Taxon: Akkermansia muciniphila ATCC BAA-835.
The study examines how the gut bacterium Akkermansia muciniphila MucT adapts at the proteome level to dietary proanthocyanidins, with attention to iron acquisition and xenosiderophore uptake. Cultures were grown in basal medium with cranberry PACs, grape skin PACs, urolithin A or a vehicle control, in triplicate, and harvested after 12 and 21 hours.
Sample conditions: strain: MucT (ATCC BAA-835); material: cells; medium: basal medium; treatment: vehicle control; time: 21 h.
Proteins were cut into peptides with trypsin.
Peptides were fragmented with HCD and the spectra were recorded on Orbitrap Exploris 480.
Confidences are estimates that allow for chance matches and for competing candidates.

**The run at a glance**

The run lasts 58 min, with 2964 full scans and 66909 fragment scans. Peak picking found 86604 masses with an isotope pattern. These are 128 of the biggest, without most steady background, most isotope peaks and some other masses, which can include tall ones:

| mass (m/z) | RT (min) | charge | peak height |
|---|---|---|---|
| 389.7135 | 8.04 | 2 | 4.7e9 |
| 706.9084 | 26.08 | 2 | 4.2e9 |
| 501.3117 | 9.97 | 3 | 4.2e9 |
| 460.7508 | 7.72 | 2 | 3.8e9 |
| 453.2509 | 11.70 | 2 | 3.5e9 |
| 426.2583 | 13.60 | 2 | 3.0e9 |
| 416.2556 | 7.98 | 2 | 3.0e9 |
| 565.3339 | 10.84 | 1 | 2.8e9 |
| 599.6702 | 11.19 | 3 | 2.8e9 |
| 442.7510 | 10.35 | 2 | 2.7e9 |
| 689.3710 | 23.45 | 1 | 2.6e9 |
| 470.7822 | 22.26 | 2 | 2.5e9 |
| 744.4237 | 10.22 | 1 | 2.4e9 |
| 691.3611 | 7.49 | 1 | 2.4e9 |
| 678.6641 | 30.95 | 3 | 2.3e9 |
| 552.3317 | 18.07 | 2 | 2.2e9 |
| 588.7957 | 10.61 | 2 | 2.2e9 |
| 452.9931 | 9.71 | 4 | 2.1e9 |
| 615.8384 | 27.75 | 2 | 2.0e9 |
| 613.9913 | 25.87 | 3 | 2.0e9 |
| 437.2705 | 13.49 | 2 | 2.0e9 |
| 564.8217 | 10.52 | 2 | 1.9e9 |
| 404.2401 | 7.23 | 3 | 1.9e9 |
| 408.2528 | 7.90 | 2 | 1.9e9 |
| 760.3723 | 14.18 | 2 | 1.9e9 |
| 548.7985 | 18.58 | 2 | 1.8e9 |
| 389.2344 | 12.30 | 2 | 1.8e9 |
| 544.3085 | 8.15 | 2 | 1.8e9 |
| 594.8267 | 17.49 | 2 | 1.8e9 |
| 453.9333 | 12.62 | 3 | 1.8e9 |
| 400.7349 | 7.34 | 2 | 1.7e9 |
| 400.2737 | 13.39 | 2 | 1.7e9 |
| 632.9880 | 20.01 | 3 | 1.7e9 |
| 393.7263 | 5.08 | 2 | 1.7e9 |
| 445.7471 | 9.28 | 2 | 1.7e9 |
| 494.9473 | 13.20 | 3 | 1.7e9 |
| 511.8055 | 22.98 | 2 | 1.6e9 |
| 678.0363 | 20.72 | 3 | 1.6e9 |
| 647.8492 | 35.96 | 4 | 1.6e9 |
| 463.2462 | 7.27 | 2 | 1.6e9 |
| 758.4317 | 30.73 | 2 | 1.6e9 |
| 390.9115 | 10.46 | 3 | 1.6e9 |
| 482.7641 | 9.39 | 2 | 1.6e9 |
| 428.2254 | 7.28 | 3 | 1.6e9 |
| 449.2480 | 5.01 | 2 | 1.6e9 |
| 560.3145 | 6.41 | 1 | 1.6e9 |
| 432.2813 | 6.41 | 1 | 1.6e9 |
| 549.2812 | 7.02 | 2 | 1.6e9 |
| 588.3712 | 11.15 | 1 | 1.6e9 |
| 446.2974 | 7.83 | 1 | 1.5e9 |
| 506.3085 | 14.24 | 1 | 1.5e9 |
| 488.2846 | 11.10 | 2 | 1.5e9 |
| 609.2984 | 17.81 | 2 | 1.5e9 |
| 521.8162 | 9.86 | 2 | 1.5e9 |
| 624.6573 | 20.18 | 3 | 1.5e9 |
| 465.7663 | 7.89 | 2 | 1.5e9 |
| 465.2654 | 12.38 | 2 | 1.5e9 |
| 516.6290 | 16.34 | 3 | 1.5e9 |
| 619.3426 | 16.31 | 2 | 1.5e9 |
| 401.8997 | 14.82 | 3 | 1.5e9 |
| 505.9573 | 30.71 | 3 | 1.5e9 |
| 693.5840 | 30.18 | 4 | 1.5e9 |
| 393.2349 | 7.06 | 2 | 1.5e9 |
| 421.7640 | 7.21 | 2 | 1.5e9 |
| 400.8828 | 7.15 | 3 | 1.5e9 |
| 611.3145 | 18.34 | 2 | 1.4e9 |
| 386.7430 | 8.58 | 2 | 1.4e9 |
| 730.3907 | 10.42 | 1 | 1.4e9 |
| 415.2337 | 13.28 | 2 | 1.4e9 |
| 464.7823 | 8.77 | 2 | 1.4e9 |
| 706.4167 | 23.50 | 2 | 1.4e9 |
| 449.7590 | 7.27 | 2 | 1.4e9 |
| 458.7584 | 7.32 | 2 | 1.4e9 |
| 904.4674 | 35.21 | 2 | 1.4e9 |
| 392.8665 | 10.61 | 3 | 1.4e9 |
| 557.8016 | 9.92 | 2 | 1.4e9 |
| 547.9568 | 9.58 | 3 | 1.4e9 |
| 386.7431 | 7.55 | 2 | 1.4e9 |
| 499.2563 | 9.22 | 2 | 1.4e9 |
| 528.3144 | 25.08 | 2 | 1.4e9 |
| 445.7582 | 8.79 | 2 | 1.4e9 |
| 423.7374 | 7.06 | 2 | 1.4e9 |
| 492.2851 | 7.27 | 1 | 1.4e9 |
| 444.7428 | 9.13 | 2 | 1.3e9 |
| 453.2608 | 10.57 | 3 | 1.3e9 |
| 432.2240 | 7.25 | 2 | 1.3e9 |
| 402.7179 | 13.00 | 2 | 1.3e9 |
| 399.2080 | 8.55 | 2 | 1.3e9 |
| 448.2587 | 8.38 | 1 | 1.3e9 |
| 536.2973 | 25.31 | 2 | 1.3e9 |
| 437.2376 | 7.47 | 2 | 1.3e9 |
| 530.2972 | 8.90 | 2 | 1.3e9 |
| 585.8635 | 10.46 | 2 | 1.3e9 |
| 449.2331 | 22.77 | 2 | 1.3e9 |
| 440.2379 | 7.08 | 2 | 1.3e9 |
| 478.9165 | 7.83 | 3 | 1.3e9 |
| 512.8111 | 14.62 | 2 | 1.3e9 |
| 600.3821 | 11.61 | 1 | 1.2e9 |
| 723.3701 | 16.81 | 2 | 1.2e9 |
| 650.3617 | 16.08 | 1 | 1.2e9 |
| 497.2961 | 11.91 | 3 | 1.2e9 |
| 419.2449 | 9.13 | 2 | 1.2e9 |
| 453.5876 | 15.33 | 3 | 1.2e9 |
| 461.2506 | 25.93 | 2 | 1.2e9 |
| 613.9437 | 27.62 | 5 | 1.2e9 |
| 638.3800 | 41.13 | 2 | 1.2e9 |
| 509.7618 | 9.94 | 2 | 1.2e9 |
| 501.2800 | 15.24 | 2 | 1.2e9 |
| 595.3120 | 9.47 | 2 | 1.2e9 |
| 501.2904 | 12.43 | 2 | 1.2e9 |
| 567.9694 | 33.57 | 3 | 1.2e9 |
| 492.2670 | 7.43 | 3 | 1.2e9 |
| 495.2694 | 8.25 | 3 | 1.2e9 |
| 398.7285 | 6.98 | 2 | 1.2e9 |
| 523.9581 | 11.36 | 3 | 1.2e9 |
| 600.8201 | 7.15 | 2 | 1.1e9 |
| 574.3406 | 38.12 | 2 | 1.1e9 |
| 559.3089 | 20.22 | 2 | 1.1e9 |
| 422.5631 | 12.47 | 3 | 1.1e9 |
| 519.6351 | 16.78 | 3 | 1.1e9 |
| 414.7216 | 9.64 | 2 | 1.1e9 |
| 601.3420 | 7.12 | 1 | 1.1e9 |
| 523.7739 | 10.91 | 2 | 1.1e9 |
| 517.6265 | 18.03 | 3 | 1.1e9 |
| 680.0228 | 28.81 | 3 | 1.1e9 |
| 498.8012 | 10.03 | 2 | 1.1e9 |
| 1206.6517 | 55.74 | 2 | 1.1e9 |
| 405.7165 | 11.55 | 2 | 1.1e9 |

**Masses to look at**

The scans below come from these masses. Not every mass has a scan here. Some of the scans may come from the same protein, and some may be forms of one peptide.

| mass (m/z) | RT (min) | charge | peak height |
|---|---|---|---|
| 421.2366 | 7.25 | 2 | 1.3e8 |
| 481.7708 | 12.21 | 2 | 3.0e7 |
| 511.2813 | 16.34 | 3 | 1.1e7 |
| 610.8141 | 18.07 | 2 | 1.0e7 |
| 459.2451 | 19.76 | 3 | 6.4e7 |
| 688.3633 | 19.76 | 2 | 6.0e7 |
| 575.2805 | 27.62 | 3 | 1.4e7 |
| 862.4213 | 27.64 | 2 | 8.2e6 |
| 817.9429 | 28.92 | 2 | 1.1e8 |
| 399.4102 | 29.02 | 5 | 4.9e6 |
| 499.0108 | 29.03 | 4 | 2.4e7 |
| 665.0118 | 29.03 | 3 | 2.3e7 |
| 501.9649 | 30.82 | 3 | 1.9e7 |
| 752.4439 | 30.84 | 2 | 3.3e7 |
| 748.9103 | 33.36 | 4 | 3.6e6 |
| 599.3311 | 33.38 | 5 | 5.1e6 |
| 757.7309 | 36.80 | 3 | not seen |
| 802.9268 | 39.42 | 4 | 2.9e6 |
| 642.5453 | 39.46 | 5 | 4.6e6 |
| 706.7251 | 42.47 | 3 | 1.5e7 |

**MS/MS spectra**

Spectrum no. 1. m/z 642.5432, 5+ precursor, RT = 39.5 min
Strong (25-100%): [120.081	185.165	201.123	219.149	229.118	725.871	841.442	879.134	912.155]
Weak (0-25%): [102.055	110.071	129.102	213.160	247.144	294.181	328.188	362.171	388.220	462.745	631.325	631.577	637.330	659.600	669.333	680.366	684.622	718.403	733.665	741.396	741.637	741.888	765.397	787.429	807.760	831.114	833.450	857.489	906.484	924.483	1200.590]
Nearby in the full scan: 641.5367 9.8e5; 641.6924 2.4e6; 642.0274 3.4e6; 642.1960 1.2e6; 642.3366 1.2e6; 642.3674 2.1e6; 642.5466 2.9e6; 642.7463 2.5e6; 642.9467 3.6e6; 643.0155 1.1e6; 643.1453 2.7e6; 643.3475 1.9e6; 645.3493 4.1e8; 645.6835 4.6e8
Ion assignments: 294.181 y2 +FK, 680.366 y5 +EKE, 924.483 y7 +PF, 462.745 y7^2, 1200.590 y9 +FE, 669.333 y10^2 +H, 725.871 y11^2 +I, 741.396 y18^3, 807.760 y20^3 +QA, 841.442 y21^3 +T, 879.134 y22^3 +I, 912.155 y23^3 +V, 247.144 b2 +FV, 362.171 b3 +D, 129.102 y1-18, 906.484 y7-18, 219.149 a2, 185.165 internal-LV-28, 201.123 internal-DL-28, 213.160 internal-LV, 229.118 internal-DL, 328.188 internal-VDL, 102.055 immonium E, 110.071 immonium H, 120.081 immonium F
Top hit: FVDLVITQAIKEKASDIHFEPFEKEFK (confidence 99%)

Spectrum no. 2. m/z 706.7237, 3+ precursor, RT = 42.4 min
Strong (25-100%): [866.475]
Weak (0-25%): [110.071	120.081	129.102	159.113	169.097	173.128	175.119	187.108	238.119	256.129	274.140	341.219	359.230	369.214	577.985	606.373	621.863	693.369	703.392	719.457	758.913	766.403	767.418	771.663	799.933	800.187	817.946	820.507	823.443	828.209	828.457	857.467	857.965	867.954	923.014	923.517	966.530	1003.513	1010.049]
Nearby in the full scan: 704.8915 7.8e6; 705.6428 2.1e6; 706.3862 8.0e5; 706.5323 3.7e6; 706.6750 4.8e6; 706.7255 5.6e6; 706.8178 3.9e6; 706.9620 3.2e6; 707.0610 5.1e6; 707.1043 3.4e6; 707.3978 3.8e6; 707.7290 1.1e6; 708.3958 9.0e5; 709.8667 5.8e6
Ion assignments: 175.119 y1 +R, 621.863 y11^2, 703.392 y12^2 +Y, 767.418 y13^2 +Q, 817.946 y14^2 +T, 866.475 y15^2 +P, 923.014 y16^2 +L, 966.530 y17^2 +S, 1010.049 y18^2 +S, 187.108 b2 +VS, 274.140 b3 +S, 758.913 y13-17^2, 857.467 y15-18^2, 857.965 y15-17^2, 169.097 b2-18, 256.129 b3-18, 369.214 b4-18, 799.933 b15-18^2, 159.113 a2, 923.517 y16^2 M+1
Top hit: VSSLPTQYGESVVLRVLDR (confidence 99%)

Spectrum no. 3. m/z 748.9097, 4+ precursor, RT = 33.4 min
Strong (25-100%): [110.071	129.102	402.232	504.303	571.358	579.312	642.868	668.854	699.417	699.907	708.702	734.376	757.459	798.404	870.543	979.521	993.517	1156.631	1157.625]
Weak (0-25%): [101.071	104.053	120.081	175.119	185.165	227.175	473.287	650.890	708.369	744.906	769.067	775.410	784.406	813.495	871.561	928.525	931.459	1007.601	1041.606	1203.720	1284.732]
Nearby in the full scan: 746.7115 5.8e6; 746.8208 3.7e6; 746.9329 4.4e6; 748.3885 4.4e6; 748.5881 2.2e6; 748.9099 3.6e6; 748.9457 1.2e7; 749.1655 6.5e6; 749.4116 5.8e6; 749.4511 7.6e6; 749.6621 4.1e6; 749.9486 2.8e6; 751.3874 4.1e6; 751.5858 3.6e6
Ion assignments: 175.119 y1 +R, 571.358 y5, 757.459 y7 +SV, 870.543 y8 +L, 1007.601 y9 +H, 504.303 y9^2, 1203.720 y11 +PV, 650.890 y12^2 +P, 699.417 y13^2 +P, 769.067 y21^3, 402.232 b6^2, 668.854 b11^2, 734.376 b12^2 +M, 798.404 b13^2 +Q, 993.517 b17^2, 708.369 b18^3 +H, 101.071 immonium Q, 104.053 immonium M, 110.071 immonium H, 708.702 b18^3 M+1
Top hit: IRYRVDGALYEMQPPPVHLSVPVISR (confidence 90%)
Further peaks fit a co-eluting peptide: VIKDLDNLLALNR (2+), giving 473.287 y4, 813.495 y7, 928.525 y8, 1041.606 y9, 1156.631 y10, 1284.732 y11

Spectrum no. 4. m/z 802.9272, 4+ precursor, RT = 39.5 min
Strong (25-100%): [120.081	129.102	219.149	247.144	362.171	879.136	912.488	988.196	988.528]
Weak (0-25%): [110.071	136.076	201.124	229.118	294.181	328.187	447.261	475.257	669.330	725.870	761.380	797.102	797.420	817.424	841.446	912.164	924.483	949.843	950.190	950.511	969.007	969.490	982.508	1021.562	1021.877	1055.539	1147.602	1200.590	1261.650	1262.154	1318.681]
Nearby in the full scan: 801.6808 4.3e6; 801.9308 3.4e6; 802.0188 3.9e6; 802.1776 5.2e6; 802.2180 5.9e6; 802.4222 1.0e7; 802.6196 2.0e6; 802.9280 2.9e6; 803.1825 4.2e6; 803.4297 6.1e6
The same neutral mass as scan 1, at another charge and at about the same time. The peaks in common include scan 1's y2, y7, y9, y10^2, y11^2, y21^3, y22^3 and y23^3.
Ion assignments: 294.181 y2 +FK, 924.483 y7, 1200.590 y9 +FE, 669.330 y10^2 +H, 725.870 y11^2 +I, 1261.650 y21^2, 841.446 y21^3, 879.136 y22^3 +I, 912.164 y23^3 +V, 949.843 y24^3 +L, 988.196 y25^3 +D, 247.144 b2 +FV, 362.171 b3 +D, 475.257 b4 +L, 129.102 y1-18, 219.149 a2, 447.261 a4, 201.124 internal-DL-28, 229.118 internal-DL, 328.187 internal-VDL, 110.071 immonium H, 120.081 immonium F, 988.528 y25^3 M+1, 1262.154 y21^2 M+1
Top hit: FVDLVITQAIKEKASDIHFEPFEKEFK (confidence 90%)

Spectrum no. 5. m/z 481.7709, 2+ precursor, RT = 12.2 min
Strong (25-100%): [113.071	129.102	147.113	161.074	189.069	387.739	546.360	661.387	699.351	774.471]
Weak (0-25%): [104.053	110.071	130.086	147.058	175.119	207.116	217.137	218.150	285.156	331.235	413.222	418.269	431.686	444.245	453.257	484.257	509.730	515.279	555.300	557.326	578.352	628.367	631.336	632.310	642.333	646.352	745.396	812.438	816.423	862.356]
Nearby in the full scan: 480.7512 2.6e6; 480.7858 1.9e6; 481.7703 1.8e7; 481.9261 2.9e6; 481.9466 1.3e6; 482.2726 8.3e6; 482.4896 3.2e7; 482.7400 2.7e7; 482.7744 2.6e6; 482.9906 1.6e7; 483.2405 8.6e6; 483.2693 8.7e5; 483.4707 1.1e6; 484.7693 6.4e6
Ion assignments: 147.113 y1 +K, 218.150 y2 +A, 331.235 y3 +L, 418.269 y4 +S, 546.360 y5 +K, 661.387 y6 +D, 774.471 y7 +I, 387.739 y7^2, 453.257 y8^2 +M, 189.069 b2 +GM, 632.310 b6, 745.396 b7 +L, 816.423 b8 +A, 129.102 y1-18, 130.086 y1-17, 161.074 a2, 444.245 internal-IDKS, 104.053 immonium M
Top hit: GMIDKSLAK (confidence 99%)

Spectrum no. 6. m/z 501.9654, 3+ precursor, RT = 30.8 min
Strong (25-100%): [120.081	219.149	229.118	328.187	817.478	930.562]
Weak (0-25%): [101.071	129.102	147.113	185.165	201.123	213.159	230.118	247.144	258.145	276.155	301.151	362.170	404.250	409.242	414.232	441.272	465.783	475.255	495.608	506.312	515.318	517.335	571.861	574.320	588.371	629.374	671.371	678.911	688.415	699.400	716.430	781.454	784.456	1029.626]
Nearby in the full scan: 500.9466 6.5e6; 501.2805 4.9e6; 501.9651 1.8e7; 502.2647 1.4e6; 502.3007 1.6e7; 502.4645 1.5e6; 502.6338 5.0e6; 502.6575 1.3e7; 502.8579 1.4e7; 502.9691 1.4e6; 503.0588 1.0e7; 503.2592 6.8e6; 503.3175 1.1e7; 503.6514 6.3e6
Relative to scan 4, the neutral mass is about 1704.81 Da lighter. Recurring here: that scan's b2, b3 and b4. Shifted by that mass, divided by the ion's charge: that scan's y21^2 to 409.242 (y7^2 here).
Ion assignments: 147.113 y1 +K, 276.155 y2 +E, 404.250 y3 +K, 517.335 y4 +I, 588.371 y5 +A, 716.430 y6 +Q, 817.478 y7 +T, 409.242 y7^2, 930.562 y8 +I, 465.783 y8^2, 1029.626 y9 +V, 515.318 y9^2, 571.861 y10^2 +L, 629.374 y11^2 +D, 678.911 y12^2 +V, 247.144 b2 +FV, 362.170 b3 +D, 475.255 b4 +L, 574.320 b5 +V, 129.102 y1-18, 258.145 y2-18, 699.400 y6-17, 506.312 y9-18^2, 219.149 a2, 185.165 internal-LV-28, 201.123 internal-DL-28, 213.159 internal-LV, 229.118 internal-DL, 301.151 internal-TQA, 328.187 internal-VDL, 414.232 internal-ITQA, 441.272 internal-DLVI, 101.071 immonium Q, 120.081 immonium F
Top hit: FVDLVITQAIKEK (confidence 99%)

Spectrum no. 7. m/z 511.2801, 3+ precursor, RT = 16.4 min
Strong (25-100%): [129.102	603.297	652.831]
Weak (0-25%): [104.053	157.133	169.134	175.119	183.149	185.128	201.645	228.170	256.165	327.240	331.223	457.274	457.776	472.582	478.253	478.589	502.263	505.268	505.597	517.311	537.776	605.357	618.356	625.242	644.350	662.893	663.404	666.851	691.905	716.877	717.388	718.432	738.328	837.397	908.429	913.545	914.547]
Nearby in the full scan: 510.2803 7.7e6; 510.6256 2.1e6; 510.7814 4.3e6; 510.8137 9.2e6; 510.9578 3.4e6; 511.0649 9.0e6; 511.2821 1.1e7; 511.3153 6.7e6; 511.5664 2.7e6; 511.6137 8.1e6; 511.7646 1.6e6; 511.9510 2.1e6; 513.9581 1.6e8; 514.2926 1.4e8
Ion assignments: 175.119 y1 +R, 331.223 y2 +R, 502.263 y8^2, 537.776 y9^2 +A, 603.297 y10^2 +M, 652.831 y11^2 +V, 716.877 y12^2 +K, 478.253 y12^3, 228.170 b2 +VK, 327.240 b3 +V, 505.597 p-17^3, 157.133 internal-IA-28, 185.128 internal-IA, 104.053 immonium M, 478.589 y12^3 M+1
Top hit: VKVMANMNIAERR (confidence 99%)

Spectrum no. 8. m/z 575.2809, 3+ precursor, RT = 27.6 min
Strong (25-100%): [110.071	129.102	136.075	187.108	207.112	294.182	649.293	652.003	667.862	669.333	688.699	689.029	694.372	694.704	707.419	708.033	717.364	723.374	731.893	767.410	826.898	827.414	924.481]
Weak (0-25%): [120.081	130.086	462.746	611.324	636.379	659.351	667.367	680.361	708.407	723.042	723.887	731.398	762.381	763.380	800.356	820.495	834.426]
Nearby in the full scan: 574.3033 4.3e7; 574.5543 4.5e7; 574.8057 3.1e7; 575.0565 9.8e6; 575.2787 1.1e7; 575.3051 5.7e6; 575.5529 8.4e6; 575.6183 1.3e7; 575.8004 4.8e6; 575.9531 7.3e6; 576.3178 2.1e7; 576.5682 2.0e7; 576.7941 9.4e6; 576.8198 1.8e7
Against scan 1, this peptide measures about 1484.86 Da lighter. The peaks in common include scan 1's y2, y5, y7, y7^2 and y10^2.
Ion assignments: 294.182 y2 +FK, 680.361 y5 +EKE, 827.414 y6 +F, 924.481 y7 +P, 462.746 y7^2, 669.333 y10^2 +HFE, 826.898 y13^2 +SDI, 800.356 b7, 129.102 y1-18, 130.086 y1-17, 717.364 y11-17^2, 110.071 immonium H, 120.081 immonium F
Top hit: ASDIHFEPFEKEFK (confidence 90%)

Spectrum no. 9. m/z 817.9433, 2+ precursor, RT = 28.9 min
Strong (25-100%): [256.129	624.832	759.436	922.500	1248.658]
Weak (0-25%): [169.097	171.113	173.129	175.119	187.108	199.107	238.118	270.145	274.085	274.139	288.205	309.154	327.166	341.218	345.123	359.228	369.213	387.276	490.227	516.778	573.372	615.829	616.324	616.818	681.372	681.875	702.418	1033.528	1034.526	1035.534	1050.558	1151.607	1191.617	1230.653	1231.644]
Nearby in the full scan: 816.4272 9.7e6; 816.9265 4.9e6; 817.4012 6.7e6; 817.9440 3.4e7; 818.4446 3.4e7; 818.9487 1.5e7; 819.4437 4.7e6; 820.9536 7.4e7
Against scan 2, this peptide measures about 483.28 Da lighter. Recurring here: that scan's b2, b3 and y1. Moved by the same mass, divided by the ion's charge: that scan's y15^2 to 624.832 (y11^2 here), y16^2 to 681.372 (y12^2 here).
Ion assignments: 175.119 y1 +R, 288.205 y2 +L, 387.276 y3 +V, 573.372 y5 +SV, 702.418 y6 +E, 759.436 y7 +G, 922.500 y8 +Y, 1050.558 y9 +Q, 1151.607 y10 +T, 1248.658 y11 +P, 624.832 y11^2, 681.372 y12^2 +L, 187.108 b2 +VS, 274.139 b3 +S, 1033.528 y9-17, 516.778 y9-18^2, 1230.653 y11-18, 615.829 y11-18^2, 616.324 y11-17^2, 169.097 b2-18, 256.129 b3-18, 369.213 b4-18, 171.113 internal-PT-28, 199.107 internal-PT, 309.154 internal-PTQ-18, 327.166 internal-PTQ, 490.227 internal-PTQY, 681.875 y12^2 M+1
Top hit: VSSLPTQYGESVVLR (confidence 99%)

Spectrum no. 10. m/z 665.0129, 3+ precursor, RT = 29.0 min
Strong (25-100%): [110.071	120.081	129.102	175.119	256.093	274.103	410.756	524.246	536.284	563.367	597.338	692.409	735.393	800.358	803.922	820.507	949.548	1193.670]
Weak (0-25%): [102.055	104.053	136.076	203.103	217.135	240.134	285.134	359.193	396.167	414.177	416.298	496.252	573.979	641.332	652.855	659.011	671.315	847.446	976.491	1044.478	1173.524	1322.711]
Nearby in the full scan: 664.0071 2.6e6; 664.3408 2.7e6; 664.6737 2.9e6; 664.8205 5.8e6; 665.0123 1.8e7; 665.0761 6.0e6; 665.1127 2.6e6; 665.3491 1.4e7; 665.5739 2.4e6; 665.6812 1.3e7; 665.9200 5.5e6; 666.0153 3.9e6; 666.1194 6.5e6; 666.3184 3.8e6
Compared with scan 8, the neutral mass is about 269.20 Da heavier. Shared peaks include that scan's b7. Shifted by that mass, divided by the ion's charge: scan 8's y2 to 563.367 (y4 here), y5 to 949.548 (y7 here), y7 to 1193.670 (y9 here), y7^2 to 597.338 (y9^2 here), y10^2 to 803.922 (y12^2 here).
Ion assignments: 175.119 y1 +R, 416.298 y3 +KI, 563.367 y4 +F, 692.409 y5 +E, 820.507 y6 +K, 410.756 y6^2, 949.548 y7 +E, 1193.670 y9 +PF, 597.338 y9^2, 1322.711 y10 +E, 735.393 y11^2 +F, 803.922 y12^2 +H, 573.979 y13^3 +I, 641.332 y15^3 +SD, 274.103 b3 +ASD, 524.246 b5 +IH, 671.315 b6 +F, 800.358 b7 +E, 1044.478 b9 +PF, 1173.524 b10 +E, 652.855 y10-18^2, 256.093 b3-18, 496.252 a5, 659.011 p-18^3, 285.134 internal-HF, 396.167 internal-HFE-18, 414.177 internal-HFE, 102.055 immonium E, 110.071 immonium H, 120.081 immonium F
Top hit: ASDIHFEPFEKEFKIR (confidence 99%)

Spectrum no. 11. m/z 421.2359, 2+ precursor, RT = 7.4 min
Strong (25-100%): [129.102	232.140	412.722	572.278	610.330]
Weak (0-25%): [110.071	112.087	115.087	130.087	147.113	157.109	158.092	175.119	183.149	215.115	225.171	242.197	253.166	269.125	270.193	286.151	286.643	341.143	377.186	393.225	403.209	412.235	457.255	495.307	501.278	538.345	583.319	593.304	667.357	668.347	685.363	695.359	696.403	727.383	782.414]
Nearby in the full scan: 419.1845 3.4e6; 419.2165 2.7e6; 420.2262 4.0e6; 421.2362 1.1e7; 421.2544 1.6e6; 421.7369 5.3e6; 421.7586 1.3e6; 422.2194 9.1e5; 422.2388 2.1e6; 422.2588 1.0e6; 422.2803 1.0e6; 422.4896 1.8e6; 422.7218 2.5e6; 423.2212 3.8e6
Ion assignments: 175.119 y1 +R, 232.140 y2 +G, 572.278 y5 +PQD, 286.643 y5^2, 685.363 y6 +I, 270.193 b2 +RI, 495.307 b4 +PQ, 610.330 b5 +D, 667.357 b6 +G, 157.109 y1-18, 158.092 y1-17, 215.115 y2-17, 253.166 b2-17, 593.304 b5-17, 242.197 a2, 412.235 p-18^2, 412.722 p-17^2, 341.143 internal-PQD, 112.087 immonium R-17
Top hit: RIPQDGR (confidence 99%)

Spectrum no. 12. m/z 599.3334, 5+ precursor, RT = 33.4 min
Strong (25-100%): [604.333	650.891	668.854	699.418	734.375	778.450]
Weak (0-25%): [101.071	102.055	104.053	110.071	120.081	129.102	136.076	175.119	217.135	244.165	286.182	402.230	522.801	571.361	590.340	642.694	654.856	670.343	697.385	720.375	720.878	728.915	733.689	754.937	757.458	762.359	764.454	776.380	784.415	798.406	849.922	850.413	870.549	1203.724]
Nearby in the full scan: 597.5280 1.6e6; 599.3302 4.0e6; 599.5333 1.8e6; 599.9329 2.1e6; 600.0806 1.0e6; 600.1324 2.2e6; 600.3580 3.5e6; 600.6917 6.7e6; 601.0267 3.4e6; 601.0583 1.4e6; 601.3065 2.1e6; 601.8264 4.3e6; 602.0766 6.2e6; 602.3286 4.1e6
Same neutral mass as scan 3, in a different charge state and at about the same time. The peaks in common include scan 3's b13^2, y1, y5, y7, y8, y11, y12^2 and y13^2.
Ion assignments: 175.119 y1 +R, 571.361 y5, 286.182 y5^2, 757.458 y7 +SV, 870.549 y8 +L, 1203.724 y11 +PVH, 650.891 y12^2 +P, 699.418 y13^2 +P, 217.135 b3^2 +IRY, 402.230 b6^2 +RVD, 522.801 b9^2 +GAL, 604.333 b10^2 +Y, 668.854 b11^2 +E, 734.375 b12^2 +M, 798.406 b13^2 +Q, 754.937 y14-17^2, 101.071 immonium Q, 102.055 immonium E, 104.053 immonium M, 110.071 immonium H, 136.076 immonium Y
Top hit: IRYRVDGALYEMQPPPVHLSVPVISR (confidence 99%)

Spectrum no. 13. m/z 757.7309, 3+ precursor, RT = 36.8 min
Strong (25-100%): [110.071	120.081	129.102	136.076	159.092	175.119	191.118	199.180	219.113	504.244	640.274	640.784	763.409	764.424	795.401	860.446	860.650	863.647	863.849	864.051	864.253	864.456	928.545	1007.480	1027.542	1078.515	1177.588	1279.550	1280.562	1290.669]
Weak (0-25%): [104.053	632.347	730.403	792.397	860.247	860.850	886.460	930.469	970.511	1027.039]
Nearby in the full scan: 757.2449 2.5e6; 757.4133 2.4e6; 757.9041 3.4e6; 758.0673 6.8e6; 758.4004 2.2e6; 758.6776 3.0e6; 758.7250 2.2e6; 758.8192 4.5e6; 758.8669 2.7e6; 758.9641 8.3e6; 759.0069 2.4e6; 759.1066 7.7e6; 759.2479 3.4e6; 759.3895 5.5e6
Ion assignments: 175.119 y1 +R, 795.401 y6, 1007.480 y8 +PD, 504.244 y8^2, 1078.515 y9 +A, 1177.588 y10 +V, 1290.669 y11 +L, 1027.039 y18^2, 219.113 b2 +FA, 191.118 a2, 110.071 immonium H, 120.081 immonium F, 136.076 immonium Y, 1027.542 y18^2 M+1
Top hit: FALGQDIHVLVAPDYQISER (confidence 90%)

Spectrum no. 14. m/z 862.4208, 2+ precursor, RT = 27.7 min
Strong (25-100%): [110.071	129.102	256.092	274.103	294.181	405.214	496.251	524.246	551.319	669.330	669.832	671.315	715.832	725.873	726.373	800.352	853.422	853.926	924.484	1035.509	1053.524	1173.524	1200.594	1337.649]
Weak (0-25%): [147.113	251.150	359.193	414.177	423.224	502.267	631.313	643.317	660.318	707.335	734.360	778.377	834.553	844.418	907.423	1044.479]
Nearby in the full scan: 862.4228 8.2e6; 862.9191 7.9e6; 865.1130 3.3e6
The same neutral mass as scan 8, in a different charge state and at about the same time. Shared peaks include that scan's b7, y2, y7 and y10^2.
Ion assignments: 147.113 y1 +K, 294.181 y2 +F, 423.224 y3 +E, 551.319 y4 +K, 924.484 y7 +PFE, 1053.524 y8 +E, 1200.594 y9 +F, 1337.649 y10 +H, 669.330 y10^2, 725.873 y11^2 +I, 274.103 b3 +ASD, 524.246 b5 +IH, 671.315 b6 +F, 800.352 b7 +E, 1044.479 b9 +PF, 1173.524 b10 +E, 715.832 b12^2 +KE, 129.102 y1-18, 405.214 y3-18, 1035.509 y8-18, 660.318 y10-18^2, 256.092 b3-18, 496.251 a5, 643.317 a6, 853.422 p-18^2, 251.150 internal-IH, 414.177 internal-HFE, 502.267 internal-PFEK, 631.313 internal-PFEKE, 778.377 internal-PFEKEF, 110.071 immonium H, 669.832 y10^2 M+1, 726.373 y11^2 M+1, 853.926 p-18^2 M+1
Top hit: ASDIHFEPFEKEFK (confidence 99%)

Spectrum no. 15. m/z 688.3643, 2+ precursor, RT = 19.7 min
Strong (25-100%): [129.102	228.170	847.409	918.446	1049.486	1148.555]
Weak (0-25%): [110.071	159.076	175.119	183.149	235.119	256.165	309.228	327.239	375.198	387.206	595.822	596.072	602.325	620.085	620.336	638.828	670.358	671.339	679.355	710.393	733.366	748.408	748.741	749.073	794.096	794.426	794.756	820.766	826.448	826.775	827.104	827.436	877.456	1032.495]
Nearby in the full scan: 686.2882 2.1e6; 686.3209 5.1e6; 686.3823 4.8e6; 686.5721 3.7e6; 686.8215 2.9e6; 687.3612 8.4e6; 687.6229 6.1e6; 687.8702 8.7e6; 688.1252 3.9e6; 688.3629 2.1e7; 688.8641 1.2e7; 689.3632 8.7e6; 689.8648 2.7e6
Relative to scan 7, this peptide measures about 156.10 Da lighter. The peaks in common include that scan's b2, b3 and y1. Shifted by that mass, divided by the ion's charge: that scan's y12^2 to 638.828 (y11^2 here).
Ion assignments: 175.119 y1 +R, 375.198 y3 +AE, 602.325 y5 +NI, 733.366 y6 +M, 847.409 y7 +N, 918.446 y8 +A, 1049.486 y9 +M, 1148.555 y10 +V, 638.828 y11^2 +K, 228.170 b2 +VK, 327.239 b3 +V, 309.228 b3-18, 679.355 p-18^2
Top hit: VKVMANMNIAER (confidence 99%)

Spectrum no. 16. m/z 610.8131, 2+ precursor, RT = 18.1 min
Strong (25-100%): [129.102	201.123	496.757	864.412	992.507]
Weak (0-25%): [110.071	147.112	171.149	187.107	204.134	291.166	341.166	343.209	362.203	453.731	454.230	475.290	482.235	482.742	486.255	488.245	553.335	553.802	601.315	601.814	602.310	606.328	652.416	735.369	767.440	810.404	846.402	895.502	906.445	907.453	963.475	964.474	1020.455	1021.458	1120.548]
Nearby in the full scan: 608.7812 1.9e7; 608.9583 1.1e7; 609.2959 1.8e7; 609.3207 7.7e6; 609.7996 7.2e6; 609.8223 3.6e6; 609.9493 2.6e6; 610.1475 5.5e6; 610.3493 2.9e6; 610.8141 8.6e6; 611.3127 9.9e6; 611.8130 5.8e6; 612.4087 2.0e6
Ion assignments: 147.112 y1 +K, 204.134 y2 +G, 291.166 y3 +S, 362.203 y4 +A, 475.290 y5 +I, 606.328 y6 +M, 735.369 y7 +E, 864.412 y8 +E, 992.507 y9 +K, 496.757 y9^2, 486.255 b4, 129.102 y1-18, 187.107 y2-17, 846.402 y8-18, 488.245 y9-17^2, 201.123 a2, 601.814 p-18^2
Top hit: DIKEEMIASGK (confidence 99%)
Further peaks fit a co-eluting peptide: NPDQDVPIPAR (2+), giving 343.209 y3, 652.416 y6, 767.440 y7, 895.502 y8

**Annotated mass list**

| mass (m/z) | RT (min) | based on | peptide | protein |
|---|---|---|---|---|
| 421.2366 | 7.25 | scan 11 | RIPQDGR | Type II secretion system protein E (B2ULL8) |
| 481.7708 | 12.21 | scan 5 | GMIDKSLAK | Type II secretion system protein E (B2ULL8) |
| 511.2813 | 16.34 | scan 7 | VKVMANMNIAERR | Type II secretion system protein E (B2ULL8) |
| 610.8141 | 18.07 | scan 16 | DIKEEMIASGK | Type II secretion system protein E (B2ULL8) |
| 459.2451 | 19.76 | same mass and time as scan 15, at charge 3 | VKVMANMNIAER | Type II secretion system protein E (B2ULL8) |
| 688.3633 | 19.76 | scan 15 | VKVMANMNIAER | Type II secretion system protein E (B2ULL8) |
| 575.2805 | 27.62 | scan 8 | ASDIHFEPFEKEFK | Type II secretion system protein E (B2ULL8) |
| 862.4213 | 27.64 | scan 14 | ASDIHFEPFEKEFK | Type II secretion system protein E (B2ULL8) |
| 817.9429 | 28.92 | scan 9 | VSSLPTQYGESVVLR | Type II secretion system protein E (B2ULL8) |
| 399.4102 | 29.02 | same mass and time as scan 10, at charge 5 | ASDIHFEPFEKEFKIR | Type II secretion system protein E (B2ULL8) |
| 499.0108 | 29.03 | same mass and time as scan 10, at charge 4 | ASDIHFEPFEKEFKIR | Type II secretion system protein E (B2ULL8) |
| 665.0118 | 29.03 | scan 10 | ASDIHFEPFEKEFKIR | Type II secretion system protein E (B2ULL8) |
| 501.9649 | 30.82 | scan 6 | FVDLVITQAIKEK | Type II secretion system protein E (B2ULL8) |
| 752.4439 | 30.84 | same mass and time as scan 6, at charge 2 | FVDLVITQAIKEK | Type II secretion system protein E (B2ULL8) |
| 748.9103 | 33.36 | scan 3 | IRYRVDGALYEMQPPPVHLSVPVISR | Type II secretion system protein E (B2ULL8) |
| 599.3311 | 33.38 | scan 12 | IRYRVDGALYEMQPPPVHLSVPVISR | Type II secretion system protein E (B2ULL8) |
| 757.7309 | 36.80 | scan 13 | FALGQDIHVLVAPDYQISER | Type II secretion system protein E (B2ULL8) |
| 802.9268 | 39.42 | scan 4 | FVDLVITQAIKEKASDIHFEPFEKEFK | Type II secretion system protein E (B2ULL8) |
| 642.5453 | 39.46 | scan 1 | FVDLVITQAIKEKASDIHFEPFEKEFK | Type II secretion system protein E (B2ULL8) |
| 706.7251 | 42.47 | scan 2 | VSSLPTQYGESVVLRVLDR | Type II secretion system protein E (B2ULL8) |

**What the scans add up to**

- Scans 1, 2, 3, 4, 5, 6, 7, 8, 9, 10, 11, 12, 13, 14, 15 and 16: 13 peptides of Type II secretion system protein E (Amuc_1585, B2ULL8). These scans cover residues 14-33, 117-136, 175-246 and 260-278 of its 552 residues.